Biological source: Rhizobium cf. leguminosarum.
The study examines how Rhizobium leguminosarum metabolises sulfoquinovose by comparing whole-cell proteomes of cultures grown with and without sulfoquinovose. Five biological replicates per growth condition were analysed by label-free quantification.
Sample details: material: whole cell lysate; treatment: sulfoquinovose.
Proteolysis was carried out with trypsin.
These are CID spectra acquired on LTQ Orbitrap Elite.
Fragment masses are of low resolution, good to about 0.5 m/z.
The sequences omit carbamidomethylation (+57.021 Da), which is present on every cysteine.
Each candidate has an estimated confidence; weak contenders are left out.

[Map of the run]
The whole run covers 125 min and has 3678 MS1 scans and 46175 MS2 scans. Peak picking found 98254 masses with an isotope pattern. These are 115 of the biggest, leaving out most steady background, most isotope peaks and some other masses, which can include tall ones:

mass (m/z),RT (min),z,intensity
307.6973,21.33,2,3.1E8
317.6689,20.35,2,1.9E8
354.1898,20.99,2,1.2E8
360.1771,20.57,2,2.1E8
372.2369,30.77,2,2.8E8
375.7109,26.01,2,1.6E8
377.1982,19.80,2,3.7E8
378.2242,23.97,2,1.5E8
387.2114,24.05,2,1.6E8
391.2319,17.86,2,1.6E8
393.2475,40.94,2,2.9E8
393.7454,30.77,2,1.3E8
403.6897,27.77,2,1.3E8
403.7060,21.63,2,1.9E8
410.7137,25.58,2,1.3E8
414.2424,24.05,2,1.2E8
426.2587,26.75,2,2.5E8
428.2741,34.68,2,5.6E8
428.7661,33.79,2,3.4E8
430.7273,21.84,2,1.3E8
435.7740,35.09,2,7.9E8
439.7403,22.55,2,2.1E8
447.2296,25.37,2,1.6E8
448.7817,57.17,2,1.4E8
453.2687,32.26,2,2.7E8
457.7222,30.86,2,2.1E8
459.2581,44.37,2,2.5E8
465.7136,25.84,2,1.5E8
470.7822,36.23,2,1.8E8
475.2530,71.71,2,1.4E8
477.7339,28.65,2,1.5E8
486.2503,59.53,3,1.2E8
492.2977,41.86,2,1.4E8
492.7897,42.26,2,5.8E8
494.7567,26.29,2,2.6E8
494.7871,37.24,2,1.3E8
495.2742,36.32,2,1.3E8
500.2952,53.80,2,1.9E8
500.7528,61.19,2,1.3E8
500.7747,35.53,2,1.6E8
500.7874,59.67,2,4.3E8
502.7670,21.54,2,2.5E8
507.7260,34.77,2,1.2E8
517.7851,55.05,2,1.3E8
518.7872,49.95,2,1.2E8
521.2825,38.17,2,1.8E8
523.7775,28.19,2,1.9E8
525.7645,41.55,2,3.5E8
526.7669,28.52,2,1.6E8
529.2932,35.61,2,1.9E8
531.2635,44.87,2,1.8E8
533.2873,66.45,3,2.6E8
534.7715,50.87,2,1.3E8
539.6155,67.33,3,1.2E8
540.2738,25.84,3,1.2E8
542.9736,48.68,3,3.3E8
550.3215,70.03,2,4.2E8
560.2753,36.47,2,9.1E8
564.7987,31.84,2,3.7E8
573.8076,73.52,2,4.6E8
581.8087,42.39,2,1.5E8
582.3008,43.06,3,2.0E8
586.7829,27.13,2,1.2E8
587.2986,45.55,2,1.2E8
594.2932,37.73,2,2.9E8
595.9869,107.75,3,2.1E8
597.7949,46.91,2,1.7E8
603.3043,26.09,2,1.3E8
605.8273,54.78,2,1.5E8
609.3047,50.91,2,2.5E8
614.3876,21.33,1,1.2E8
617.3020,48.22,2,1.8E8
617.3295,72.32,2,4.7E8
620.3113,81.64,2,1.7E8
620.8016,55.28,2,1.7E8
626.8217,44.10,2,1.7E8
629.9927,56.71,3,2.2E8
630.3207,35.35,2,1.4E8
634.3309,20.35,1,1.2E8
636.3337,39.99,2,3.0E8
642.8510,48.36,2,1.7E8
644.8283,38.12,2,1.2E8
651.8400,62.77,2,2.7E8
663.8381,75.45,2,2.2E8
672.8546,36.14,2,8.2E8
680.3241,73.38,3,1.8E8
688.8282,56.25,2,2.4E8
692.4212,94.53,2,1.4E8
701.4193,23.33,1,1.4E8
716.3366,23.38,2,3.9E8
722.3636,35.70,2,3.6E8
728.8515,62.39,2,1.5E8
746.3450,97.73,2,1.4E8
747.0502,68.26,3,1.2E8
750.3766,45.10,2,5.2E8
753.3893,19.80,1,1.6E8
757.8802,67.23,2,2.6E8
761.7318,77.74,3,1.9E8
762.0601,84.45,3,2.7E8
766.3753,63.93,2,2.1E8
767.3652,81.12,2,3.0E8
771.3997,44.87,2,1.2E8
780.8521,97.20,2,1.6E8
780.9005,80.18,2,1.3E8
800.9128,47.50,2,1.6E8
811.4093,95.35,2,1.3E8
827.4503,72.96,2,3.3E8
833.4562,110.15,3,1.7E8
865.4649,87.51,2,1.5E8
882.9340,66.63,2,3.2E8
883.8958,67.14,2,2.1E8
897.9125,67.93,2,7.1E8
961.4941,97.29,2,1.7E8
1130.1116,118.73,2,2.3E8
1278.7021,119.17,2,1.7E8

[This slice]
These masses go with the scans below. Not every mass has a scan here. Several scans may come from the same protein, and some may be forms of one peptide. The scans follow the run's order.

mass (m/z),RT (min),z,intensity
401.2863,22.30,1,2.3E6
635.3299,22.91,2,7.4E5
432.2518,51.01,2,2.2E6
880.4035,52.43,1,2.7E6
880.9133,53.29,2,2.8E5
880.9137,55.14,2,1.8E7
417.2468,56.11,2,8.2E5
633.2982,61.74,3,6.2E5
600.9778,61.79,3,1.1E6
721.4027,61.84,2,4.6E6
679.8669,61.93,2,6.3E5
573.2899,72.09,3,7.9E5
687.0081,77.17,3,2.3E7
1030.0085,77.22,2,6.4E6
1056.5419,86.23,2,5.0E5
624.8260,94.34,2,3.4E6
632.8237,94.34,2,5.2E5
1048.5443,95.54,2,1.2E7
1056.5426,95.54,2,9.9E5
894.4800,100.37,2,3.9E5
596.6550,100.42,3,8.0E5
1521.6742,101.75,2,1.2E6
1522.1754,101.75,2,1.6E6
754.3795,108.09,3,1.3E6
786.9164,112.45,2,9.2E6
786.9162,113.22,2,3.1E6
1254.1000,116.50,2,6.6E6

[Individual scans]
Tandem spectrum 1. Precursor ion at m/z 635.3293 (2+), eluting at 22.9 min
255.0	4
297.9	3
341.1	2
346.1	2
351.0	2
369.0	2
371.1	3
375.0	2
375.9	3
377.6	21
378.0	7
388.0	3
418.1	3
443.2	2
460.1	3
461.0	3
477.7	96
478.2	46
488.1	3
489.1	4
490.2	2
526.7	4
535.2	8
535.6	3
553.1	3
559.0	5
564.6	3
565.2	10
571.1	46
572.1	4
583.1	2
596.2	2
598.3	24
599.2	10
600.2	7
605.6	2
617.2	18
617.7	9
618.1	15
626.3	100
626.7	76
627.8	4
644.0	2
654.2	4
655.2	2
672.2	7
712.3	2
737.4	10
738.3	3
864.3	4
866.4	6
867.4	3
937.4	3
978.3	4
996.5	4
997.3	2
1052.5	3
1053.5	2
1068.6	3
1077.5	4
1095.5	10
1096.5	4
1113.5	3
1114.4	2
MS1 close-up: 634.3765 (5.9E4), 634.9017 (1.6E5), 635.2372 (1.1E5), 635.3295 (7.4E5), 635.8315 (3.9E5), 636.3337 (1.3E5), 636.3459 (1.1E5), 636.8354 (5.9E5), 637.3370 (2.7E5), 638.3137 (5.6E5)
Labelled peaks: nothing assigned
ID: unidentified

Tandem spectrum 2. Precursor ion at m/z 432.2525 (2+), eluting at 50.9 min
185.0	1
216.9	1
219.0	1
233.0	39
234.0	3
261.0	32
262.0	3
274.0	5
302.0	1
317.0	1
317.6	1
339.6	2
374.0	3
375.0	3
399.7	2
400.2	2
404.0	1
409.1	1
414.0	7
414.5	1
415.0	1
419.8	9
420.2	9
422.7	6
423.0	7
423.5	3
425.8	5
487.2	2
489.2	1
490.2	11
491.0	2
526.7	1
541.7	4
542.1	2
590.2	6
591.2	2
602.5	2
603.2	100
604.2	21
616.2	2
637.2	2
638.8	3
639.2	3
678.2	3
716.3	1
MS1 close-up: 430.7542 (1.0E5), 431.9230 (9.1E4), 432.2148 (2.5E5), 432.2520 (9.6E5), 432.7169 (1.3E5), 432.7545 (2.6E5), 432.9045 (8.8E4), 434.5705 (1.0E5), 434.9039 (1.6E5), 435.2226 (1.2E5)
Labelled peaks: y2 (274.0), y4 (490.2), y5 (603.2), b2 (261.0), b3 (374.0), b5 (590.2), a2 (233.0), y4 isotope (491.0), b5 isotope (591.2), y5 isotope (604.2)
ID: FIIDTVR, probability 0.95
From: Nucleoside hydrolase (A4A59_18545, A0A154IJV5, Rhizobium leguminosarum)

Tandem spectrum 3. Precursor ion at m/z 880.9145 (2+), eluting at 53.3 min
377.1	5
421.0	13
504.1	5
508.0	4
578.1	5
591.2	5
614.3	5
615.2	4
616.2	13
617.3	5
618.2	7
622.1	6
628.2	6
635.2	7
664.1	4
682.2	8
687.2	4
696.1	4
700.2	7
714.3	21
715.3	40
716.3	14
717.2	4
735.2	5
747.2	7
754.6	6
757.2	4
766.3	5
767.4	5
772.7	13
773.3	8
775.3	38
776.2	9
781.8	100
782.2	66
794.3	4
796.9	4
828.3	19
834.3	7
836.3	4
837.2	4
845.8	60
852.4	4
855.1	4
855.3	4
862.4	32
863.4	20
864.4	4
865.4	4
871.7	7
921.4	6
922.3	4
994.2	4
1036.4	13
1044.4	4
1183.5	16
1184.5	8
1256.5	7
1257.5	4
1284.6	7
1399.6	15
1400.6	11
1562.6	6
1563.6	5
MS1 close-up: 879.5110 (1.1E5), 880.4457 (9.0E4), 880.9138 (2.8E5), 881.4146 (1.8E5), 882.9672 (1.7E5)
Labelled peaks: y3 (377.1), y5 (591.2), y7 (834.3), y8 (921.4), y9 (1036.4), y10 (1183.5), y11 (1284.6), y12 (1399.6), y13 (1562.6), y13++ (781.8), b5 (578.1), y13-H2O++ (772.7), y8 isotope (922.3), y10 isotope (1184.5), y12 isotope (1400.6), y13 isotope (1563.6)
ID: VVYDTFDSNETLETK, probability 0.99
From: Putrescine-binding periplasmic protein (A4U53_28995, A0A179BHP5, Rhizobium leguminosarum)

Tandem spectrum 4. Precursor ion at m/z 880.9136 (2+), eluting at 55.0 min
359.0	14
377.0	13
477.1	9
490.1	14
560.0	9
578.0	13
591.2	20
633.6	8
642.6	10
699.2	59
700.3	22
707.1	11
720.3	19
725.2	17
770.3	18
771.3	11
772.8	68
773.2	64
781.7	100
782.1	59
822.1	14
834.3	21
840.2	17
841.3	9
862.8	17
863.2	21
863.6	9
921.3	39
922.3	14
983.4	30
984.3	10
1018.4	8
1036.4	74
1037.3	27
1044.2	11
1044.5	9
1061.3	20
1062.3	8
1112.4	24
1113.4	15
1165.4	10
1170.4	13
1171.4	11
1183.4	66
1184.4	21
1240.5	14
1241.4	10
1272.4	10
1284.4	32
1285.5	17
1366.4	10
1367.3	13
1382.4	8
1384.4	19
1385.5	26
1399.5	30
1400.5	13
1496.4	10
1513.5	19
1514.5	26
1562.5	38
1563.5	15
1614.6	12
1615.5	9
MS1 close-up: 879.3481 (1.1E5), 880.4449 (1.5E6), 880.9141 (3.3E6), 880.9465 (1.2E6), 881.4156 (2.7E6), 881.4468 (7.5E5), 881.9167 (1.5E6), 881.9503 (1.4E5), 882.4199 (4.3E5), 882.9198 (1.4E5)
Same precursor as scan 3, but 2 min later. Recurring here: scan 3's y7, y8, y9, y10, y11, y12, y13 and y13++.
Labelled peaks: y3 (377.0), y4 (490.1), y5 (591.2), y6 (720.3), y7 (834.3), y8 (921.3), y9 (1036.4), y10 (1183.4), y11 (1284.4), y11++ (642.6), y12 (1399.5), y13 (1562.5), y13++ (781.7), b4 (477.1), b5 (578.0), b6 (725.2), b7 (840.2), b10 (1170.4), b12 (1384.4), b13 (1513.5), b14 (1614.6), y9-H2O (1018.4), y10-H2O (1165.4), y13-H2O++ (772.8), b6-H2O (707.1), b13-NH3 (1496.4), b7-H2O or y14-H2O++ (822.1), b7 isotope (841.3), y8 isotope (922.3), y9 isotope (1037.3), b10 isotope (1171.4), y10 isotope (1184.4), y11 isotope (1285.5), y12 isotope (1400.5), y13 isotope (1563.5), b14 isotope (1615.5)
ID: VVYDTFDSNETLETK, probability 0.99
From: Putrescine-binding periplasmic protein (A4U53_28995, A0A179BHP5, Rhizobium leguminosarum)

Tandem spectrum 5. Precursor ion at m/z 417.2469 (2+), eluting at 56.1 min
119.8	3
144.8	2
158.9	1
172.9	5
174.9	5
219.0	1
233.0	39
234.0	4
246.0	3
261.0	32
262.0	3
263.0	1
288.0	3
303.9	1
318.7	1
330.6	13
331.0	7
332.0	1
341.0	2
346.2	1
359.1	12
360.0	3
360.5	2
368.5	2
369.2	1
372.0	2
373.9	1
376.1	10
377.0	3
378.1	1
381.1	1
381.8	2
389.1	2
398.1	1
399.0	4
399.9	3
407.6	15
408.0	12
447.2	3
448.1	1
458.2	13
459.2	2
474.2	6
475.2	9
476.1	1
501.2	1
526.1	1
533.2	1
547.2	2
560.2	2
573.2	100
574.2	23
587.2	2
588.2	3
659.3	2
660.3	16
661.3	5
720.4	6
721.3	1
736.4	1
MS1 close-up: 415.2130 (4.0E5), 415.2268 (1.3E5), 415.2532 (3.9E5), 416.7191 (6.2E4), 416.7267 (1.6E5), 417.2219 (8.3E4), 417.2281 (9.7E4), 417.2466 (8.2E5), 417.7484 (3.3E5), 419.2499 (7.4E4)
Labelled peaks: y1 (174.9), y2 (246.0), y3 (359.1), y4 (458.2), y5 (573.2), y6 (720.4), b2 (261.0), b3 (376.1), b4 (475.2), b5 (588.2), b6 (659.3), a2 (233.0), a4 (447.2), parent-H2O++ (408.0), imm. F (119.8), y3 isotope (360.0), b3 isotope (377.0), y4 isotope (459.2), b4 isotope (476.1), y5 isotope (574.2), y6 isotope (721.3)
ID: LFDVIAR, probability 0.99
From: Aspartate/glutamate racemase family protein (HLI17_29895, A0A7Y2RAV3, Rhizobium laguerreae)

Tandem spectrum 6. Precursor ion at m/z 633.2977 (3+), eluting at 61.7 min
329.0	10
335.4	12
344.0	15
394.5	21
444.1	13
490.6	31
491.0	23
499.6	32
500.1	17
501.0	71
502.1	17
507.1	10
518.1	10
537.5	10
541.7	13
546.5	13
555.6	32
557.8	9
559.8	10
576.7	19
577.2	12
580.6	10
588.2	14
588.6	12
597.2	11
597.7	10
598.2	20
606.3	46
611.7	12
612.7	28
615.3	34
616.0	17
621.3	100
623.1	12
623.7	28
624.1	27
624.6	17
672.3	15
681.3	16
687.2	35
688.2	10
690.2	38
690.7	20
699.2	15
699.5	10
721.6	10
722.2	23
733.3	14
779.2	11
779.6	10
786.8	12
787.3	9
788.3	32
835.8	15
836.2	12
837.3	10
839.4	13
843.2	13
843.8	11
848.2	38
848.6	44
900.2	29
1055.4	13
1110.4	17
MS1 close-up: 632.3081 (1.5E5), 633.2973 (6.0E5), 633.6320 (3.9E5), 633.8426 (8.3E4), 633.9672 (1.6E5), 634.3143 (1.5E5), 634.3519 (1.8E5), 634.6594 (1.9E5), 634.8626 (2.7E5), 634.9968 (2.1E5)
Labelled peaks: y3 (329.0), y4 (444.1), y5 (501.0), y6 (687.2), y6++ (344.0), y7 (788.3), y15++ (848.6), b5 (577.2), b8 (900.2), b10 (1110.4), b10++ (555.6), b11++ (606.3), b12++ (699.2), b12-H2O++ (690.2), y9++ or b9++ (499.6), y5 isotope (502.1), y6 isotope (688.2)
ID: TTTSWHADPLTWGN[Deamidated]GPR, probability 0.98
From: Thioredoxin (A4A59_07180, A0A154IR66, Rhizobium leguminosarum)

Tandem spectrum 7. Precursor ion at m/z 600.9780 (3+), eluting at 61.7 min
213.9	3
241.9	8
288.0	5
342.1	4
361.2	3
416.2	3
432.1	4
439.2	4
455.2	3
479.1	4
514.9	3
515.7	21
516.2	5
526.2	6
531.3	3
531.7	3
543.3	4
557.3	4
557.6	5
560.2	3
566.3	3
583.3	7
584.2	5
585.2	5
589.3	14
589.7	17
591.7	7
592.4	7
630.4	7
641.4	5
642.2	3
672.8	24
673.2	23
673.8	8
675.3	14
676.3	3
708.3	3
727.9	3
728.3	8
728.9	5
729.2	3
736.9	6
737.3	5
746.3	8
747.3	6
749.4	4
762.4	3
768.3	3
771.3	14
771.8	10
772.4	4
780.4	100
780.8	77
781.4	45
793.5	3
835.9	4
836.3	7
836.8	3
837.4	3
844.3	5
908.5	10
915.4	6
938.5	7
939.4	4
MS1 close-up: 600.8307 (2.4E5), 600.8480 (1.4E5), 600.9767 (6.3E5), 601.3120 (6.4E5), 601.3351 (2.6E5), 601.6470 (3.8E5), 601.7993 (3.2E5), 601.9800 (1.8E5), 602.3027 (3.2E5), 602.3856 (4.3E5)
Labelled peaks: y5 (543.3), y6 (630.4), y7 (793.5), y9++ (531.3), y11++ (672.8), y12++ (736.9), y13++ (780.4), y13-H2O++ (771.3)
ID: LQSQPWHMYSGVLVR, probability 0.50; LQSQPWHMYSGVIVR, probability 0.50
From: Thioredoxin (A4A59_07180, A0A154IR66, Rhizobium leguminosarum)

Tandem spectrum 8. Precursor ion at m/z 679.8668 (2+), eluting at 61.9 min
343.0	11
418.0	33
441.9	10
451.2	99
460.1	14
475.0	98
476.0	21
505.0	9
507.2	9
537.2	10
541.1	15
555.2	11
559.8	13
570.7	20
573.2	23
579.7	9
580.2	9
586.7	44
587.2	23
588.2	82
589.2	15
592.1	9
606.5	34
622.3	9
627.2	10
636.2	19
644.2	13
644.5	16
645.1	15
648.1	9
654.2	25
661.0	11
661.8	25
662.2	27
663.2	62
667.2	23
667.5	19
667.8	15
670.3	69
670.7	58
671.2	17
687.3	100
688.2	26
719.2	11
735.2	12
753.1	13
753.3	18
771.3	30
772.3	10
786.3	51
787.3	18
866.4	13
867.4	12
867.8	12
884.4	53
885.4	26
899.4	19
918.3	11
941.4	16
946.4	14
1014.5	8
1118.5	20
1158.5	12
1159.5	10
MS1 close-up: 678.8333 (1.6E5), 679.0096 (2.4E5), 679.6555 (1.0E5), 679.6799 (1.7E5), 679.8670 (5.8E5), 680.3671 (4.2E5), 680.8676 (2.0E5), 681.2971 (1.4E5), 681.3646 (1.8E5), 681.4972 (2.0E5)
Labelled peaks: y4 (418.0), y5 (475.0), y6 (588.2), y7 (687.3), y8 (786.3), y9 (899.4), y10 (1014.5), y12 (1158.5), y12++ (579.7), b5 (460.1), b6 (573.2), b8 (771.3), b9 (884.4), b10 (941.4), y3-H2O (343.0), b6-H2O (555.2), b7-H2O (654.2), b8-H2O (753.3), b9-H2O (866.4), parent-H2O++ (670.7), y5 isotope (476.0), y6 isotope (589.2), y7 isotope (688.2), b8 isotope (772.3), y8 isotope (787.3), b9 isotope (885.4), y12 isotope (1159.5)
ID: LSSGDLVVLGGEGR, probability 0.99
From: Alkylated DNA repair protein (DNA oxidative demethylase) (GGE66_005026, A0A7W9ZWD2, Rhizobium leguminosarum)

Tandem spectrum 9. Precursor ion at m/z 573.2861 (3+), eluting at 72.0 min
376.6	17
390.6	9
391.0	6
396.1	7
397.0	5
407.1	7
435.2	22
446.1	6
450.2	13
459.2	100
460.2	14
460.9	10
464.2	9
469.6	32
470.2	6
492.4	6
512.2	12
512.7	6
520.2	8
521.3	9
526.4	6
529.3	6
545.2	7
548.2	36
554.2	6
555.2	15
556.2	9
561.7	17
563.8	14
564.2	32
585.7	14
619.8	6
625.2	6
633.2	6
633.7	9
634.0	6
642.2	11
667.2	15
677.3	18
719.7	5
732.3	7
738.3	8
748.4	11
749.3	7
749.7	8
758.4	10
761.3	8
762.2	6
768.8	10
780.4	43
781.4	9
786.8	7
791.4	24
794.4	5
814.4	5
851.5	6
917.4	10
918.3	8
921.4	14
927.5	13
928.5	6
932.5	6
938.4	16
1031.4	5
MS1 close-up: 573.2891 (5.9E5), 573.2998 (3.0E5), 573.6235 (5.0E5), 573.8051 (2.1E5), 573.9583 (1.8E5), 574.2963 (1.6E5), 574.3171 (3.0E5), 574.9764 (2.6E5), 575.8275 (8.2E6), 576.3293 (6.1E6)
Labelled peaks: y4 (435.2), y5 (548.2), y6 (677.3), y7 (791.4), y7++ (396.1), y8 (938.4), y8++ (469.6), y9++ (526.4), b5 (554.2), b6 (667.2), b7 (780.4), b7++ (390.6), b8 (927.5), b8++ (464.2), b9++ (521.3), b10++ (585.7), b11++ (642.2), b9-H2O++ (512.2), y13++ or b13++ (758.4), b7 isotope (781.4), b8 isotope (928.5)
ID: TTVHDIIFNELCAGK, probability 0.90
From: Aspartate/glutamate racemase family protein (HLI17_29895, A0A7Y2RAV3, Rhizobium laguerreae)

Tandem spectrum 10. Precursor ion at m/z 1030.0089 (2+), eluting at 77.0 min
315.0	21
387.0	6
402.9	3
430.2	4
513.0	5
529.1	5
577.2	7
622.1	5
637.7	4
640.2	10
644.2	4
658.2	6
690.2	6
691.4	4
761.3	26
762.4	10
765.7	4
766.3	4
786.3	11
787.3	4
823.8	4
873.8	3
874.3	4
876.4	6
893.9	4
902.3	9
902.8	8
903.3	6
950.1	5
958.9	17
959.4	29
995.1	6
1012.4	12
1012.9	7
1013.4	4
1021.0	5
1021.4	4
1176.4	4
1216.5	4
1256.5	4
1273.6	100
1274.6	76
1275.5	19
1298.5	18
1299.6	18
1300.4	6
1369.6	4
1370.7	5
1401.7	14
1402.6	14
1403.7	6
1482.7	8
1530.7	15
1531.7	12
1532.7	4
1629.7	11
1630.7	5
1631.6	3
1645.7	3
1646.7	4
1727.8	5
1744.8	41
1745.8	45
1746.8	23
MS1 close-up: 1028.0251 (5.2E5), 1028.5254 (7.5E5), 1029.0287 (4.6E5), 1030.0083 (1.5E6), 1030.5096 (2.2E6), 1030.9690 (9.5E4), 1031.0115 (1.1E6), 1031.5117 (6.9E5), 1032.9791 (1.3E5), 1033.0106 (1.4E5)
Labelled peaks: y3 (315.0), y4 (430.2), y5 (577.2), y6 (690.2), y7 (761.3), y8 (876.4), y10 (1176.4), y11 (1273.6), y12 (1401.7), y13 (1530.7), y14 (1645.7), y15 (1746.8), y15++ (873.8), y16++ (902.3), y17++ (959.4), b6 (529.1), b7 (658.2), b8 (786.3), b12 (1298.5), b13 (1369.6), b14 (1482.7), b15 (1629.7), b16 (1744.8), y11-NH3 (1256.5), b7-H2O (640.2), b16-NH3 (1727.8), parent-H2O++ (1021.0), y7 isotope (762.4), b8 isotope (787.3), y11 isotope (1274.6), b12 isotope (1299.6), y12 isotope (1402.6), y13 isotope (1531.7), b15 isotope (1630.7), y14 isotope (1646.7), b16 isotope (1745.8)
ID: AALGTDEKPNWDALFDPAK, probability 0.99
From: Putrescine-binding periplasmic protein (A4U53_28995, A0A179BHP5, Rhizobium leguminosarum)

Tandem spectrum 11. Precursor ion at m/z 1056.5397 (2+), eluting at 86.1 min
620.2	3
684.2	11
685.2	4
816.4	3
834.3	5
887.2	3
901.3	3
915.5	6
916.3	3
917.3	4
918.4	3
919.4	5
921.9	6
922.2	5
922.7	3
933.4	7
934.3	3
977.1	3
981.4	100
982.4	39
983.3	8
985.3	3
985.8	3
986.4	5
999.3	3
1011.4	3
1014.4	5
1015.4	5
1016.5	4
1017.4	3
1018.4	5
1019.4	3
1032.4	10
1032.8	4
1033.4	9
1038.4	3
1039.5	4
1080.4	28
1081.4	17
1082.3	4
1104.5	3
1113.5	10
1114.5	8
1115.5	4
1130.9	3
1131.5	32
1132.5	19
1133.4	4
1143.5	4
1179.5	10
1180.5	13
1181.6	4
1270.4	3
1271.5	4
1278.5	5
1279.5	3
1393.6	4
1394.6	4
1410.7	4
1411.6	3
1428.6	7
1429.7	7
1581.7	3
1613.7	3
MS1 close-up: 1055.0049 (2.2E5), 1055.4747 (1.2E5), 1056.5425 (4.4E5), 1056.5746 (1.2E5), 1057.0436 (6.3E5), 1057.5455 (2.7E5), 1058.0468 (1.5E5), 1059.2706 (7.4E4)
Labelled peaks: y5 (684.2), y8 (981.4), y9 (1080.4), y10 (1179.5), y11 (1278.5), y12 (1393.6), y14 (1613.7), b9 (834.3), b10 (933.4), b11 (1032.4), b12 (1131.5), b15 (1428.6), b9-H2O (816.4), b10-H2O (915.5), b11-H2O (1014.4), b12-H2O (1113.5), b15-H2O (1410.7), y5 isotope (685.2), b10-H2O isotope (916.3), b10 isotope (934.3), y8 isotope (982.4), y9 isotope (1081.4), b12-H2O isotope (1114.5), b12 isotope (1132.5), y11 isotope (1279.5), b15-H2O isotope (1411.6), b15 isotope (1429.7)
ID: LLAGGSGYDVVVPTVSFM[Oxidation]QR, probability 0.90
From: Putrescine-binding periplasmic protein (A4U53_28995, A0A179BHP5, Rhizobium leguminosarum)

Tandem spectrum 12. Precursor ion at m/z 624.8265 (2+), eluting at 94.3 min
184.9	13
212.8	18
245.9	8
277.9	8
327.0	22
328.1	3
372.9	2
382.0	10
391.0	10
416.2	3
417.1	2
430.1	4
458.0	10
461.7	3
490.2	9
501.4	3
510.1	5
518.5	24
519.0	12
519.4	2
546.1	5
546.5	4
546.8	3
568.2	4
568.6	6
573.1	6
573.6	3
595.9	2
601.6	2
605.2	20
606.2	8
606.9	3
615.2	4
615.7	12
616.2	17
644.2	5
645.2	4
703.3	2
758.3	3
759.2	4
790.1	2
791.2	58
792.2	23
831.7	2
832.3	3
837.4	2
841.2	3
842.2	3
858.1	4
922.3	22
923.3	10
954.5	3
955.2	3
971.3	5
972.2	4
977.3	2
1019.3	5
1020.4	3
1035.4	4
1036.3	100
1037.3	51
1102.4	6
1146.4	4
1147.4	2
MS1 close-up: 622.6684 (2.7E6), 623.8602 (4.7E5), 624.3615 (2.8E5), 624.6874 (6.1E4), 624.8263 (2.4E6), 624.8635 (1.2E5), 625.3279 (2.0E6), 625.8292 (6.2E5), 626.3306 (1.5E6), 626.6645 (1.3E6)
Labelled peaks: y2 (277.9), y3 (391.0), y4 (490.2), y5 (605.2), y6 (791.2), y7 (922.3), y8 (1036.3), y8++ (518.5), y9++ (568.2), b2 (212.8), b3 (327.0), b4 (458.0), b5 (644.2), b6 (759.2), b7 (858.1), b8 (971.3), b9 (1102.4), y8-NH3 (1019.3), b7-NH3 (841.2), a2 (184.9), a4 (430.1), parent-H2O++ (615.7), y5 isotope (606.2), y6 isotope (792.2), y7 isotope (923.3), b8 isotope (972.2), y8-NH3 isotope (1020.4), y8 isotope (1037.3)
ID: LVNMWDVIMK, probability 0.99
From: Putrescine-binding periplasmic protein (A4U53_28995, A0A179BHP5, Rhizobium leguminosarum)

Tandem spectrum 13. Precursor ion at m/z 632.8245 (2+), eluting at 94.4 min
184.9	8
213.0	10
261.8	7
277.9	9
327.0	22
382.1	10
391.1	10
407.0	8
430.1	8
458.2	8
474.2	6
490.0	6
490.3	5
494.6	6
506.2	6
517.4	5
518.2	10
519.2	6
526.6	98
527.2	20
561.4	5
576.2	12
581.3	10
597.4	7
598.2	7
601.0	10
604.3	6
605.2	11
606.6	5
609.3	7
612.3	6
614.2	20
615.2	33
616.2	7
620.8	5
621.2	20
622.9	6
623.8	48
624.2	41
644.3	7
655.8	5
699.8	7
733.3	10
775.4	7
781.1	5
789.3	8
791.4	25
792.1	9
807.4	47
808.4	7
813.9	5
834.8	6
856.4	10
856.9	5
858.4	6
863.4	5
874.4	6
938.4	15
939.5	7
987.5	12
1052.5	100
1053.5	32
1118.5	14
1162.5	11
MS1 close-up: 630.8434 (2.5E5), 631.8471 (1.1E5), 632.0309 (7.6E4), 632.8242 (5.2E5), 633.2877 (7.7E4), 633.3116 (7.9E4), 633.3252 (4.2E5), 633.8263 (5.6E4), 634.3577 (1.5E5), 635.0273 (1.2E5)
Against scan 12, the neutral mass is about 16.00 Da heavier. Shared peaks include that scan's b2, b3, y2, y3, y4, y5 and y6. Shifted by that mass: scan 12's b4 to 474.2, b6 to 775.4, b7 to 874.4, b8 to 987.5, b9 to 1118.5.
Labelled peaks: y2 (277.9), y3 (391.1), y4 (490.3), y5 (605.2), y6 (791.4), y7 (938.4), y8 (1052.5), y8++ (526.6), y9++ (576.2), b2 (213.0), b3 (327.0), b4 (474.2), b6 (775.4), b7 (874.4), b8 (987.5), b9 (1118.5), b7-H2O (856.4), a2 (184.9), parent-H2O++ (623.8), y7 isotope (939.5), y8 isotope (1053.5)
ID: LVNM[Oxidation]WDVIMK, probability 0.75; LVNMWDVIM[Oxidation]K, probability 0.25
From: Putrescine-binding periplasmic protein (A4U53_28995, A0A179BHP5, Rhizobium leguminosarum)

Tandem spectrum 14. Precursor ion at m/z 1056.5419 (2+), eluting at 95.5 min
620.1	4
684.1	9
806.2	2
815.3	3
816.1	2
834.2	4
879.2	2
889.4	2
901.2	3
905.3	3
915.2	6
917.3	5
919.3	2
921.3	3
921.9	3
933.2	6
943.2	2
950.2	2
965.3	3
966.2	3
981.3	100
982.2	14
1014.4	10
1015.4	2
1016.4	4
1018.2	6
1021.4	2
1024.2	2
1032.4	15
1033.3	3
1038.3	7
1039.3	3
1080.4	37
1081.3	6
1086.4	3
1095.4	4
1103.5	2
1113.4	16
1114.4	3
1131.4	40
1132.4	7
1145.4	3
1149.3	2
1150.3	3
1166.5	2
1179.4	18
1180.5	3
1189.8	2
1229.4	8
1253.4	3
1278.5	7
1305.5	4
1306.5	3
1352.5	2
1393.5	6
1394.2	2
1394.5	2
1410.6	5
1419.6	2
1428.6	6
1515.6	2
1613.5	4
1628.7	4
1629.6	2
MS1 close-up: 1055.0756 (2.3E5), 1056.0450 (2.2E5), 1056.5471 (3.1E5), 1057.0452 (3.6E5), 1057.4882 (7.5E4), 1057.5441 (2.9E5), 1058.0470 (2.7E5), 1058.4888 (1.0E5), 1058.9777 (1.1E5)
Same precursor as scan 11, but 9 min later. Shared peaks include scan 11's b15, y5, y8, y9, y10, y11, y12 and y14.
Labelled peaks: y5 (684.1), y8 (981.3), y9 (1080.4), y10 (1179.4), y11 (1278.5), y12 (1393.5), y14 (1613.5), b9 (834.2), b10 (933.2), b11 (1032.4), b12 (1131.4), b15 (1428.6), b16 (1515.6), b10-H2O (915.2), b11-H2O (1014.4), b12-H2O (1113.4), b15-H2O (1410.6), a9 (806.2), a10 (905.3), y8 isotope (982.2), b11-H2O isotope (1015.4), b11 isotope (1033.3), y9 isotope (1081.3), b12-H2O isotope (1114.4), b12 isotope (1132.4), y10 isotope (1180.5)
ID: LLAGGSGYDVVVPTVSFM[Oxidation]QR, probability 0.99
From: Putrescine-binding periplasmic protein (A4U53_28995, A0A179BHP5, Rhizobium leguminosarum)

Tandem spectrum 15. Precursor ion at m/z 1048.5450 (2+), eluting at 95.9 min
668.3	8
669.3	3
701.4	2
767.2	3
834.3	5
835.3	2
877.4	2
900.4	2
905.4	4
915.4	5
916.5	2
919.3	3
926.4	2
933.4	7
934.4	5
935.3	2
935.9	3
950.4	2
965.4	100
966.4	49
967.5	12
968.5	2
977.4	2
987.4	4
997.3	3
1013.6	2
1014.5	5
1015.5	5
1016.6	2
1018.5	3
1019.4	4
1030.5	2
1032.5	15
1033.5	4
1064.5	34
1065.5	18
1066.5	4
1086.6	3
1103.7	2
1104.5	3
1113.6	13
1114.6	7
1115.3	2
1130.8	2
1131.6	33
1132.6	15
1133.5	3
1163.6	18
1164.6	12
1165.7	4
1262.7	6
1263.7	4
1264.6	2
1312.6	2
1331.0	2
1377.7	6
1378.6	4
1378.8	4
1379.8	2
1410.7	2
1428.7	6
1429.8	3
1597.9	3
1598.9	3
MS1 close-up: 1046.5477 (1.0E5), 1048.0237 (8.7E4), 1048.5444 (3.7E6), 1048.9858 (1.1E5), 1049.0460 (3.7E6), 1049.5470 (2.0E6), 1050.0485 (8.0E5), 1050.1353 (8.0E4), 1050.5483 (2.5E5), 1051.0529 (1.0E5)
Compared with scan 11, the neutral mass is about 15.99 Da lighter. The peaks in common include that scan's b9, b10, b11, b12 and b15. Moved by the same mass: scan 11's y5 to 668.3, y8 to 965.4, y9 to 1064.5, y10 to 1163.6, y11 to 1262.7.
Labelled peaks: y5 (668.3), y6 (767.2), y8 (965.4), y9 (1064.5), y10 (1163.6), y11 (1262.7), y12 (1377.7), y14 (1597.9), b9 (834.3), b10 (933.4), b11 (1032.5), b12 (1131.6), b15 (1428.7), b8-H2O (701.4), b10-H2O (915.4), b11-H2O (1014.5), b12-H2O (1113.6), b15-H2O (1410.7), a10 (905.4), y5 isotope (669.3), b9 isotope (835.3), b10-H2O isotope (916.5), b10 isotope (934.4), y8 isotope (966.4), b11 isotope (1033.5), y9 isotope (1065.5), b12-H2O isotope (1114.6), b12 isotope (1132.6), y10 isotope (1164.6), y11 isotope (1263.7), y12 isotope (1378.6), b15 isotope (1429.8), y14 isotope (1598.9)
ID: LLAGGSGYDVVVPTVSFMQR, probability 0.99
From: Putrescine-binding periplasmic protein (A4U53_28995, A0A179BHP5, Rhizobium leguminosarum)

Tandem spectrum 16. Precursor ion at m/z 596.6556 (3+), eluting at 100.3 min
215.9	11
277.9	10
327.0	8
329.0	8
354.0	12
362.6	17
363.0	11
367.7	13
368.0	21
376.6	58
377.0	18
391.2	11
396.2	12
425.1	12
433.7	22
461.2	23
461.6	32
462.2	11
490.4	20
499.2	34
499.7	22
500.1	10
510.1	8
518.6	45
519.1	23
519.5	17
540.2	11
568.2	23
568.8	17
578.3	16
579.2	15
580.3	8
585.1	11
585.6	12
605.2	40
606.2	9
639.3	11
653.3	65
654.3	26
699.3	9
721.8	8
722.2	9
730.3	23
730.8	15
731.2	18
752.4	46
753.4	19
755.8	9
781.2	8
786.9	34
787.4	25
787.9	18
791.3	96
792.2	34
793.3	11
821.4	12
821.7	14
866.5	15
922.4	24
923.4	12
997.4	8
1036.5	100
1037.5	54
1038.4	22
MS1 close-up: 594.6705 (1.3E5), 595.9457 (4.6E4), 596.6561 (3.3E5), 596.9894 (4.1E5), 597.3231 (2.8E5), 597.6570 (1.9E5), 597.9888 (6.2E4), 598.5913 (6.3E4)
Relative to scan 12, the neutral mass is about 539.31 Da heavier. Recurring here: scan 12's y3, y5, y6, y7, y8, y8++ and y9++. Moved by the same mass: that scan's b2 to 752.4 (b7 here), b3 to 866.5 (b8 here), b4 to 997.4 (b9 here).
Labelled peaks: y3 (391.2), y5 (605.2), y6 (791.3), y6++ (396.2), y7 (922.4), y7++ (461.6), y8 (1036.5), y8++ (518.6), y9++ (568.2), y12++ (730.3), y13++ (786.9), b3 (329.0), b5 (540.2), b6 (653.3), b7 (752.4), b7++ (376.6), b8 (866.5), b8++ (433.7), b9 (997.4), b9++ (499.2), b12++ (699.3), b13++ (755.8), b14++ (821.4), b7-H2O++ (367.7), y5 isotope (606.2), b6 isotope (654.3), b7 isotope (753.4), y6 isotope (792.2), y7 isotope (923.4), y8 isotope (1037.5)
ID: SKLPNLVNMWDVIMK, probability 0.99
From: Putrescine-binding periplasmic protein (A4U53_28995, A0A179BHP5, Rhizobium leguminosarum)

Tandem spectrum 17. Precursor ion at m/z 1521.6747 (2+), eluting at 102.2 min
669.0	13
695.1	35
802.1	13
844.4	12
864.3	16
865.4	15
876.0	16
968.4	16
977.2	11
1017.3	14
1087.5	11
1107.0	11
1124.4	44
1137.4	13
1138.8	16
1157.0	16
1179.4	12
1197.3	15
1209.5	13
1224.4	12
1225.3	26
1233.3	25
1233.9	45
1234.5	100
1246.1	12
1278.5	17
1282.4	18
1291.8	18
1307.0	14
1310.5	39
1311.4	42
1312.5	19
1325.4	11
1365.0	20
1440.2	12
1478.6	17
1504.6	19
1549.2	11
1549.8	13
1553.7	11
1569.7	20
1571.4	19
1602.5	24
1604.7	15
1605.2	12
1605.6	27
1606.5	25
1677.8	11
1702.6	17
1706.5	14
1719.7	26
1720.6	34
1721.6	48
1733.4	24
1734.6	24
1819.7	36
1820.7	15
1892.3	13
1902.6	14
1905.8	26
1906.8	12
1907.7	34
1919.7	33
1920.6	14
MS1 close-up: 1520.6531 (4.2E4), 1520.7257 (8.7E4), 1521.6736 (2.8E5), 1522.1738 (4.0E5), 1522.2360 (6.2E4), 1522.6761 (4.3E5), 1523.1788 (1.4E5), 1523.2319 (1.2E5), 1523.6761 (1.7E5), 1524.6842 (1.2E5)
Labelled peaks: y6 (695.1), y11 (1124.4), y12 (1310.5), y14 (1604.7), y15 (1719.7), y17 (1905.8), y22++ (1233.9), b11 (1137.4), b12 (1224.4), y15 isotope (1720.6), y17 isotope (1906.8)
ID: GVASFDPGNEYSVDYMWGTTGIGYNVDK, probability 0.90
From: Putrescine-binding periplasmic protein (A4U53_28995, A0A179BHP5, Rhizobium leguminosarum)

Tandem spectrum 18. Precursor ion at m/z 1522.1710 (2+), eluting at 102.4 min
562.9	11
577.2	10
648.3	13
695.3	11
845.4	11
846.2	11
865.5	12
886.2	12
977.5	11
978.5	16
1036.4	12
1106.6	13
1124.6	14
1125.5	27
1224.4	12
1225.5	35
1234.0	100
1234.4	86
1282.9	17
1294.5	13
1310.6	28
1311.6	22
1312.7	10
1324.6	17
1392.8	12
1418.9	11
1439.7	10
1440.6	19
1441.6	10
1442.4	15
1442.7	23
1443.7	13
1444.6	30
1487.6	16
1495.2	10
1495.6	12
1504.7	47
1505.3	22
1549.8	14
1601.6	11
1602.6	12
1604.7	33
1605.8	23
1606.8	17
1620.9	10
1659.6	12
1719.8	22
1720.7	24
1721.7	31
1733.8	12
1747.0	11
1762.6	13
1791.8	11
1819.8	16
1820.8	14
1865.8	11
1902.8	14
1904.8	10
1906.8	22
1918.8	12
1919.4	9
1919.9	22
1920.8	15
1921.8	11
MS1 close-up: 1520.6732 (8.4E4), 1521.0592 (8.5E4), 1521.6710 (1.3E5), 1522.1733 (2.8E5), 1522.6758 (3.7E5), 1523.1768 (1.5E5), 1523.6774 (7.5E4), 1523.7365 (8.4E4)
Labelled peaks: y6 (695.3), y8 (865.5), y11 (1124.6), y12 (1310.6), y13 (1441.6), y14 (1604.7), y15 (1719.8), y22++ (1234.0), b6 (577.2), b12 (1225.5), b13 (1324.6), b15 (1602.6), b16 (1733.8), y11-H2O (1106.6), b17-NH3 (1902.8), y12 isotope (1311.6), y14 isotope (1605.8), y15 isotope (1720.7)
ID: GVASFDPGN[Deamidated]EYSVDYMWGTTGIGYNVDK, probability 0.50
From: Putrescine-binding periplasmic protein (A4U53_28995, A0A179BHP5, Rhizobium leguminosarum), if the peptide is right

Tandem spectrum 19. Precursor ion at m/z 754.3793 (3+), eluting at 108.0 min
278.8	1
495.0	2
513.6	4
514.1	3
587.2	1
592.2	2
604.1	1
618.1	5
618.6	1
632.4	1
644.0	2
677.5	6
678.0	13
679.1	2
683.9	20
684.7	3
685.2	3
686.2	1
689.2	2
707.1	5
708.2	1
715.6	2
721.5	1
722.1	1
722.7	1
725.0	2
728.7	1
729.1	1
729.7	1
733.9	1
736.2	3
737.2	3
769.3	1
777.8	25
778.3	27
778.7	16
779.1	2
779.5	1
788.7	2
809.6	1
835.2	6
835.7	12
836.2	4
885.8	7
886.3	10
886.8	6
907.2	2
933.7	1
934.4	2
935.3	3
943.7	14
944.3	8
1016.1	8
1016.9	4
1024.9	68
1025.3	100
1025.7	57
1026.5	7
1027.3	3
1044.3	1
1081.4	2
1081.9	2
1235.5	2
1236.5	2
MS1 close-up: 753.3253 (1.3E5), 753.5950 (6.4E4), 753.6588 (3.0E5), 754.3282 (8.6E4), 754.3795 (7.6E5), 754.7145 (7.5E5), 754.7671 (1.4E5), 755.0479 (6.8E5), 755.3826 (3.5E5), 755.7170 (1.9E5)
Labelled peaks: y5 (685.2), y14++ (778.3), y15++ (835.7), y16++ (886.3), y17++ (943.7), y18++ (1025.3), y18+++ (683.9), y18-H2O++ (1016.1), y5 isotope (686.2)
ID: VIYDTDPGVDDAMALLFLHR, probability 0.90
From: Nucleoside hydrolase (A4A59_18545, A0A154IJV5, Rhizobium leguminosarum)

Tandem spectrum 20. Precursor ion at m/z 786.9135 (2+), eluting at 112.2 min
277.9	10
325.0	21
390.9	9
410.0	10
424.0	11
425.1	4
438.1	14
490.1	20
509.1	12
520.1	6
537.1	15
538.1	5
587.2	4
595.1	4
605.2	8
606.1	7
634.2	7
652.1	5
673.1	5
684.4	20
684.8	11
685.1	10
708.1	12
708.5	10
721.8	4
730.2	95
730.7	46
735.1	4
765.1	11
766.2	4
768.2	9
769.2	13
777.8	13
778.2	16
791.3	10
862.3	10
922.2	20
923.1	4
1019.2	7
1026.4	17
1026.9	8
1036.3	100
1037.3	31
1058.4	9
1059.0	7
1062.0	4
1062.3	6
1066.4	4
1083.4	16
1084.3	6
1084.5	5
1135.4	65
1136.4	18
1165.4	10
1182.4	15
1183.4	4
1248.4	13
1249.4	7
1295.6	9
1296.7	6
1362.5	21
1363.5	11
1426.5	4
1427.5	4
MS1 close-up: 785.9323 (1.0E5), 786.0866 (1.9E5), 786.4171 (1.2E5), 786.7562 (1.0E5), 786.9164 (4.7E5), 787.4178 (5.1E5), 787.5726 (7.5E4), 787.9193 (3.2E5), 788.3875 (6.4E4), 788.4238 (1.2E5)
Against scan 16, this peptide measures about 215.13 Da lighter. Shared peaks include scan 16's y3, y5, y6, y7, y8 and y12++. Shifted by that mass: that scan's b5 to 325.0 (b3 here), b6 to 438.1 (b4 here), b7 to 537.1 (b5 here).
Labelled peaks: y2 (277.9), y3 (390.9), y4 (490.1), y5 (605.2), y6 (791.3), y7 (922.2), y8 (1036.3), y9 (1135.4), y10 (1248.4), y11 (1362.5), y12++ (730.2), b3 (325.0), b4 (438.1), b5 (537.1), b9 (1083.4), b10 (1182.4), b11 (1295.6), b12 (1426.5), y5-H2O (587.2), y8-NH3 (1019.2), b5-NH3 (520.1), b6-NH3 (634.2), b7-NH3 (765.1), b9-NH3 (1066.4), b10-NH3 (1165.4), a4 (410.0), a5 (509.1), parent-H2O++ (777.8), b5 isotope (538.1), b7-NH3 isotope (766.2), y7 isotope (923.1), y8 isotope (1037.3), b9 isotope (1084.3), y9 isotope (1136.4), b10 isotope (1183.4), y10 isotope (1249.4), b11 isotope (1296.7), y11 isotope (1363.5), b12 isotope (1427.5)
ID: LPNLVNMWDVIMK, probability 0.99
From: Putrescine-binding periplasmic protein (A4U53_28995, A0A179BHP5, Rhizobium leguminosarum)

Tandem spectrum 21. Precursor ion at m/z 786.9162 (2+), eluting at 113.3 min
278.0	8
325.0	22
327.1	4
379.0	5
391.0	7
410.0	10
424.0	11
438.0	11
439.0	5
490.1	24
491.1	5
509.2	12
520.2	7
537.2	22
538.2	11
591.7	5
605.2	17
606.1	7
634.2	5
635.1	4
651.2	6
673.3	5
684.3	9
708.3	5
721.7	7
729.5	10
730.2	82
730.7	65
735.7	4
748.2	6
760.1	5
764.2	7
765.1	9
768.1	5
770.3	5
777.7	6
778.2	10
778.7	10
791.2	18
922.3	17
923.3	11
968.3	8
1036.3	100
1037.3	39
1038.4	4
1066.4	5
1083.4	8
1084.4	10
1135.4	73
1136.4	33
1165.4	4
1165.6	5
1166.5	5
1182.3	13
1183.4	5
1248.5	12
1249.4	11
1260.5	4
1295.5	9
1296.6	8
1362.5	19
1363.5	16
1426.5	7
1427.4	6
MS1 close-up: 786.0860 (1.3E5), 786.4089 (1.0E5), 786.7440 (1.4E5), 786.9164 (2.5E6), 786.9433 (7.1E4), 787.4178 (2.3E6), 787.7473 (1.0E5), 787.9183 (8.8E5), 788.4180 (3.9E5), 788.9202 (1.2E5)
The same precursor as scan 20. The peaks in common include scan 20's y5, y6, y7, y8, y9, y10, y11 and y12++.
Labelled peaks: y2 (278.0), y3 (391.0), y4 (490.1), y5 (605.2), y6 (791.2), y7 (922.3), y8 (1036.3), y9 (1135.4), y10 (1248.5), y11 (1362.5), y12++ (730.2), b3 (325.0), b4 (438.0), b5 (537.2), b6 (651.2), b8 (968.3), b9 (1083.4), b10 (1182.3), b11 (1295.5), b12 (1426.5), b5-NH3 (520.2), b6-NH3 (634.2), b7-H2O (764.2), b9-NH3 (1066.4), b10-NH3 (1165.4), a4 (410.0), a5 (509.2), parent-H2O++ (777.7), y4 isotope (491.1), y5 isotope (606.1), y7 isotope (923.3), y8 isotope (1037.3), y9 isotope (1136.4), b10 isotope (1183.4), y10 isotope (1249.4), b11 isotope (1296.6), y11 isotope (1363.5), b12 isotope (1427.4)
ID: LPNLVNMWDVIMK, probability 0.99
From: Putrescine-binding periplasmic protein (A4U53_28995, A0A179BHP5, Rhizobium leguminosarum)

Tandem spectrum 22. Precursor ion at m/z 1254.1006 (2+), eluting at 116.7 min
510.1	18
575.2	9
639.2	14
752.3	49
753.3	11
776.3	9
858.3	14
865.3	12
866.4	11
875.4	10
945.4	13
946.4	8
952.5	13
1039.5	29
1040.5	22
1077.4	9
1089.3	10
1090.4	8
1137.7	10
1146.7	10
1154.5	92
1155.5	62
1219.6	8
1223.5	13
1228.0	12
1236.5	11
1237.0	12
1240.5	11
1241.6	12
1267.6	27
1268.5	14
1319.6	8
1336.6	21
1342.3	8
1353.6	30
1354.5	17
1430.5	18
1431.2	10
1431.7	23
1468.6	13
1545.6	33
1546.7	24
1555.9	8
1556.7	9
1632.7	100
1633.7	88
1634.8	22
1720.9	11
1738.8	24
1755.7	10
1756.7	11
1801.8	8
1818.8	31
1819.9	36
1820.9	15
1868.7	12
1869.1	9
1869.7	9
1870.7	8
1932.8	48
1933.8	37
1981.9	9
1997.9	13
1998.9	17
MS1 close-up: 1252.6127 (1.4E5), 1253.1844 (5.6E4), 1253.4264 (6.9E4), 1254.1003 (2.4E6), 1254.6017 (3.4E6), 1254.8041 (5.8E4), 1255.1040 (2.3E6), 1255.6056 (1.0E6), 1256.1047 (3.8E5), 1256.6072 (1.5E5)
Labelled peaks: y4 (510.1), y5 (639.2), y6 (752.3), y7 (865.3), y8 (952.5), y9 (1039.5), y10 (1154.5), y11 (1267.6), y13 (1545.6), y14 (1632.7), y15 (1818.8), y16 (1932.8), b5 (575.2), b7 (875.4), b9 (1077.4), b10 (1240.5), b11 (1353.6), b12 (1468.6), b13 (1555.9), b15 (1755.7), b16 (1868.7), b17 (1997.9), y15-NH3 (1801.8), b7-NH3 (858.3), b8-NH3 (945.4), b10-NH3 (1223.5), b11-NH3 (1336.6), b15-NH3 (1738.8), y6 isotope (753.3), b8-NH3 isotope (946.4), y9 isotope (1040.5), y10 isotope (1155.5), y11 isotope (1268.5), b11 isotope (1354.5), y13 isotope (1546.7), y14 isotope (1633.7), b15 isotope (1756.7), y15 isotope (1819.9), y16 isotope (1933.8), b17 isotope (1998.9)
ID: VVNVYNWSDYIDSSILEDFTK, probability 0.99
From: Putrescine-binding periplasmic protein (A4U53_28995, A0A179BHP5, Rhizobium leguminosarum)

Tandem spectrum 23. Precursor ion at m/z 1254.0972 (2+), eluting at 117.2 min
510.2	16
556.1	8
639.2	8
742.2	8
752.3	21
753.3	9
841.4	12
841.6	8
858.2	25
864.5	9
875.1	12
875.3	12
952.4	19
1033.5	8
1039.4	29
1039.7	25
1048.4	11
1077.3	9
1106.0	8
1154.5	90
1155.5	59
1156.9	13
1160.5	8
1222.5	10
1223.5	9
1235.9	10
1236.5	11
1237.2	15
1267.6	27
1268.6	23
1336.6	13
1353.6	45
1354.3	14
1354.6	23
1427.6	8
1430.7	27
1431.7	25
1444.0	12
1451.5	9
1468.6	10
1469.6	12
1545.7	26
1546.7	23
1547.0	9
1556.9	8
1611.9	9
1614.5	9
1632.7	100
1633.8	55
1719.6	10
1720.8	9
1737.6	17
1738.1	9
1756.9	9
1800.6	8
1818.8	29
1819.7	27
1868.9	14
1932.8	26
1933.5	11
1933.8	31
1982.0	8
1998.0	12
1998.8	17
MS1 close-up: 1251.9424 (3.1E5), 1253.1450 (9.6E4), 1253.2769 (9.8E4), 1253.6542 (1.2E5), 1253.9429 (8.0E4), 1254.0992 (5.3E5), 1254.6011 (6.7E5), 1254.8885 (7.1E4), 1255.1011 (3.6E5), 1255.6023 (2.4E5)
The same precursor as scan 22. The peaks in common include that scan's y6, y8, y10, y11, y13, y14, y15 and y16.
Labelled peaks: y4 (510.2), y5 (639.2), y6 (752.3), y8 (952.4), y10 (1154.5), y11 (1267.6), y12 (1430.7), y13 (1545.7), y14 (1632.7), y15 (1818.8), y16 (1932.8), y17++ (1048.4), b7 (875.3), b9 (1077.3), b11 (1353.6), b12 (1468.6), b16 (1868.9), b17 (1998.0), b10-H2O (1222.5), b11-NH3 (1336.6), y6 isotope (753.3), y10 isotope (1155.5), y11 isotope (1268.6), y12 isotope (1431.7), y13 isotope (1546.7), y14 isotope (1633.8), y15 isotope (1819.7), b17 isotope (1998.8)
ID: VVNVYNWSDYIDSSILEDFTK, probability 0.99
From: Putrescine-binding periplasmic protein (A4U53_28995, A0A179BHP5, Rhizobium leguminosarum)

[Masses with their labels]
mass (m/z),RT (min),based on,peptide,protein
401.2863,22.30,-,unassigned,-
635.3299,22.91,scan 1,unassigned,-
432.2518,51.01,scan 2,FIIDTVR,Nucleoside hydrolase (A0A154IJV5)
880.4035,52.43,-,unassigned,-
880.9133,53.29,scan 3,VVYDTFDSNETLETK,Putrescine-binding periplasmic protein (A0A179BHP5)
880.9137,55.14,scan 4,VVYDTFDSNETLETK,Putrescine-binding periplasmic protein (A0A179BHP5)
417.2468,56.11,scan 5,LFDVIAR,Aspartate/glutamate racemase family protein (A0A7Y2RAV3)
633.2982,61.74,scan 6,TTTSWHADPLTWGN[Deamidated]GPR,Thioredoxin (A0A154IR66)
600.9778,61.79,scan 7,LQSQPWHMYSGVLVR (I or L uncertain),Thioredoxin (A0A154IR66)
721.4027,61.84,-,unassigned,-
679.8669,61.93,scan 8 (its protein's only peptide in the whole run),LSSGDLVVLGGEGR,Alkylated DNA repair protein (DNA oxidative demethylase) (A0A7W9ZWD2) (rests on one peptide)
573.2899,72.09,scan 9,TTVHDIIFNELCAGK,Aspartate/glutamate racemase family protein (A0A7Y2RAV3)
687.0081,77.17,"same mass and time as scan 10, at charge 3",AALGTDEKPNWDALFDPAK,Putrescine-binding periplasmic protein (A0A179BHP5)
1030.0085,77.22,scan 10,AALGTDEKPNWDALFDPAK,Putrescine-binding periplasmic protein (A0A179BHP5)
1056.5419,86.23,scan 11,LLAGGSGYDVVVPTVSFM[Oxidation]QR,Putrescine-binding periplasmic protein (A0A179BHP5)
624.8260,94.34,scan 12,LVNMWDVIMK,Putrescine-binding periplasmic protein (A0A179BHP5)
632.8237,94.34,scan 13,LVNM[Oxidation]WDVIMK (site uncertain),Putrescine-binding periplasmic protein (A0A179BHP5)
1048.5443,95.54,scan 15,LLAGGSGYDVVVPTVSFMQR,Putrescine-binding periplasmic protein (A0A179BHP5)
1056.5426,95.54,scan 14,LLAGGSGYDVVVPTVSFM[Oxidation]QR,Putrescine-binding periplasmic protein (A0A179BHP5)
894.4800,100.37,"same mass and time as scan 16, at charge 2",SKLPNLVNMWDVIMK,Putrescine-binding periplasmic protein (A0A179BHP5)
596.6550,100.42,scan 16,SKLPNLVNMWDVIMK,Putrescine-binding periplasmic protein (A0A179BHP5)
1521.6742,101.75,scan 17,GVASFDPGNEYSVDYMWGTTGIGYNVDK,Putrescine-binding periplasmic protein (A0A179BHP5)
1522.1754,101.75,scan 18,GVASFDPGN[Deamidated]EYSVDYMWGTTGIGYNVDK (only a guess),"Putrescine-binding periplasmic protein (A0A179BHP5), if the peptide is right"
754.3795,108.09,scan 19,VIYDTDPGVDDAMALLFLHR,Nucleoside hydrolase (A0A154IJV5)
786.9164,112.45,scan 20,LPNLVNMWDVIMK,Putrescine-binding periplasmic protein (A0A179BHP5)
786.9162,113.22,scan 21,LPNLVNMWDVIMK,Putrescine-binding periplasmic protein (A0A179BHP5)
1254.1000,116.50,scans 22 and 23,VVNVYNWSDYIDSSILEDFTK,Putrescine-binding periplasmic protein (A0A179BHP5)

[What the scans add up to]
- Scans 2 and 19: 2 peptides of Nucleoside hydrolase (A4A59_18545, A0A154IJV5, Rhizobium leguminosarum). These scans cover residues 4-23 and 109-115 of its 317 residues.
- Scans 3, 4, 10, 11, 12, 13, 14, 15, 16, 17, 20, 21, 22 and 23: 8 peptides of Putrescine-binding periplasmic protein (A4U53_28995, A0A179BHP5, Rhizobium leguminosarum). These scans cover residues 28-48, 54-88, 101-143 and 146-164 of its 365 residues. Scan 18 may belong here too.
- Scans 5 and 9: 2 peptides of Aspartate/glutamate racemase family protein (HLI17_29895, A0A7Y2RAV3, Rhizobium laguerreae). These scans cover residues 154-168 and 177-183 of its 239 residues.
- Scans 6 and 7: 2 peptides of Thioredoxin (A4A59_07180, A0A154IR66, Rhizobium leguminosarum). These scans cover residues 2-18 and 56-70 of its 186 residues.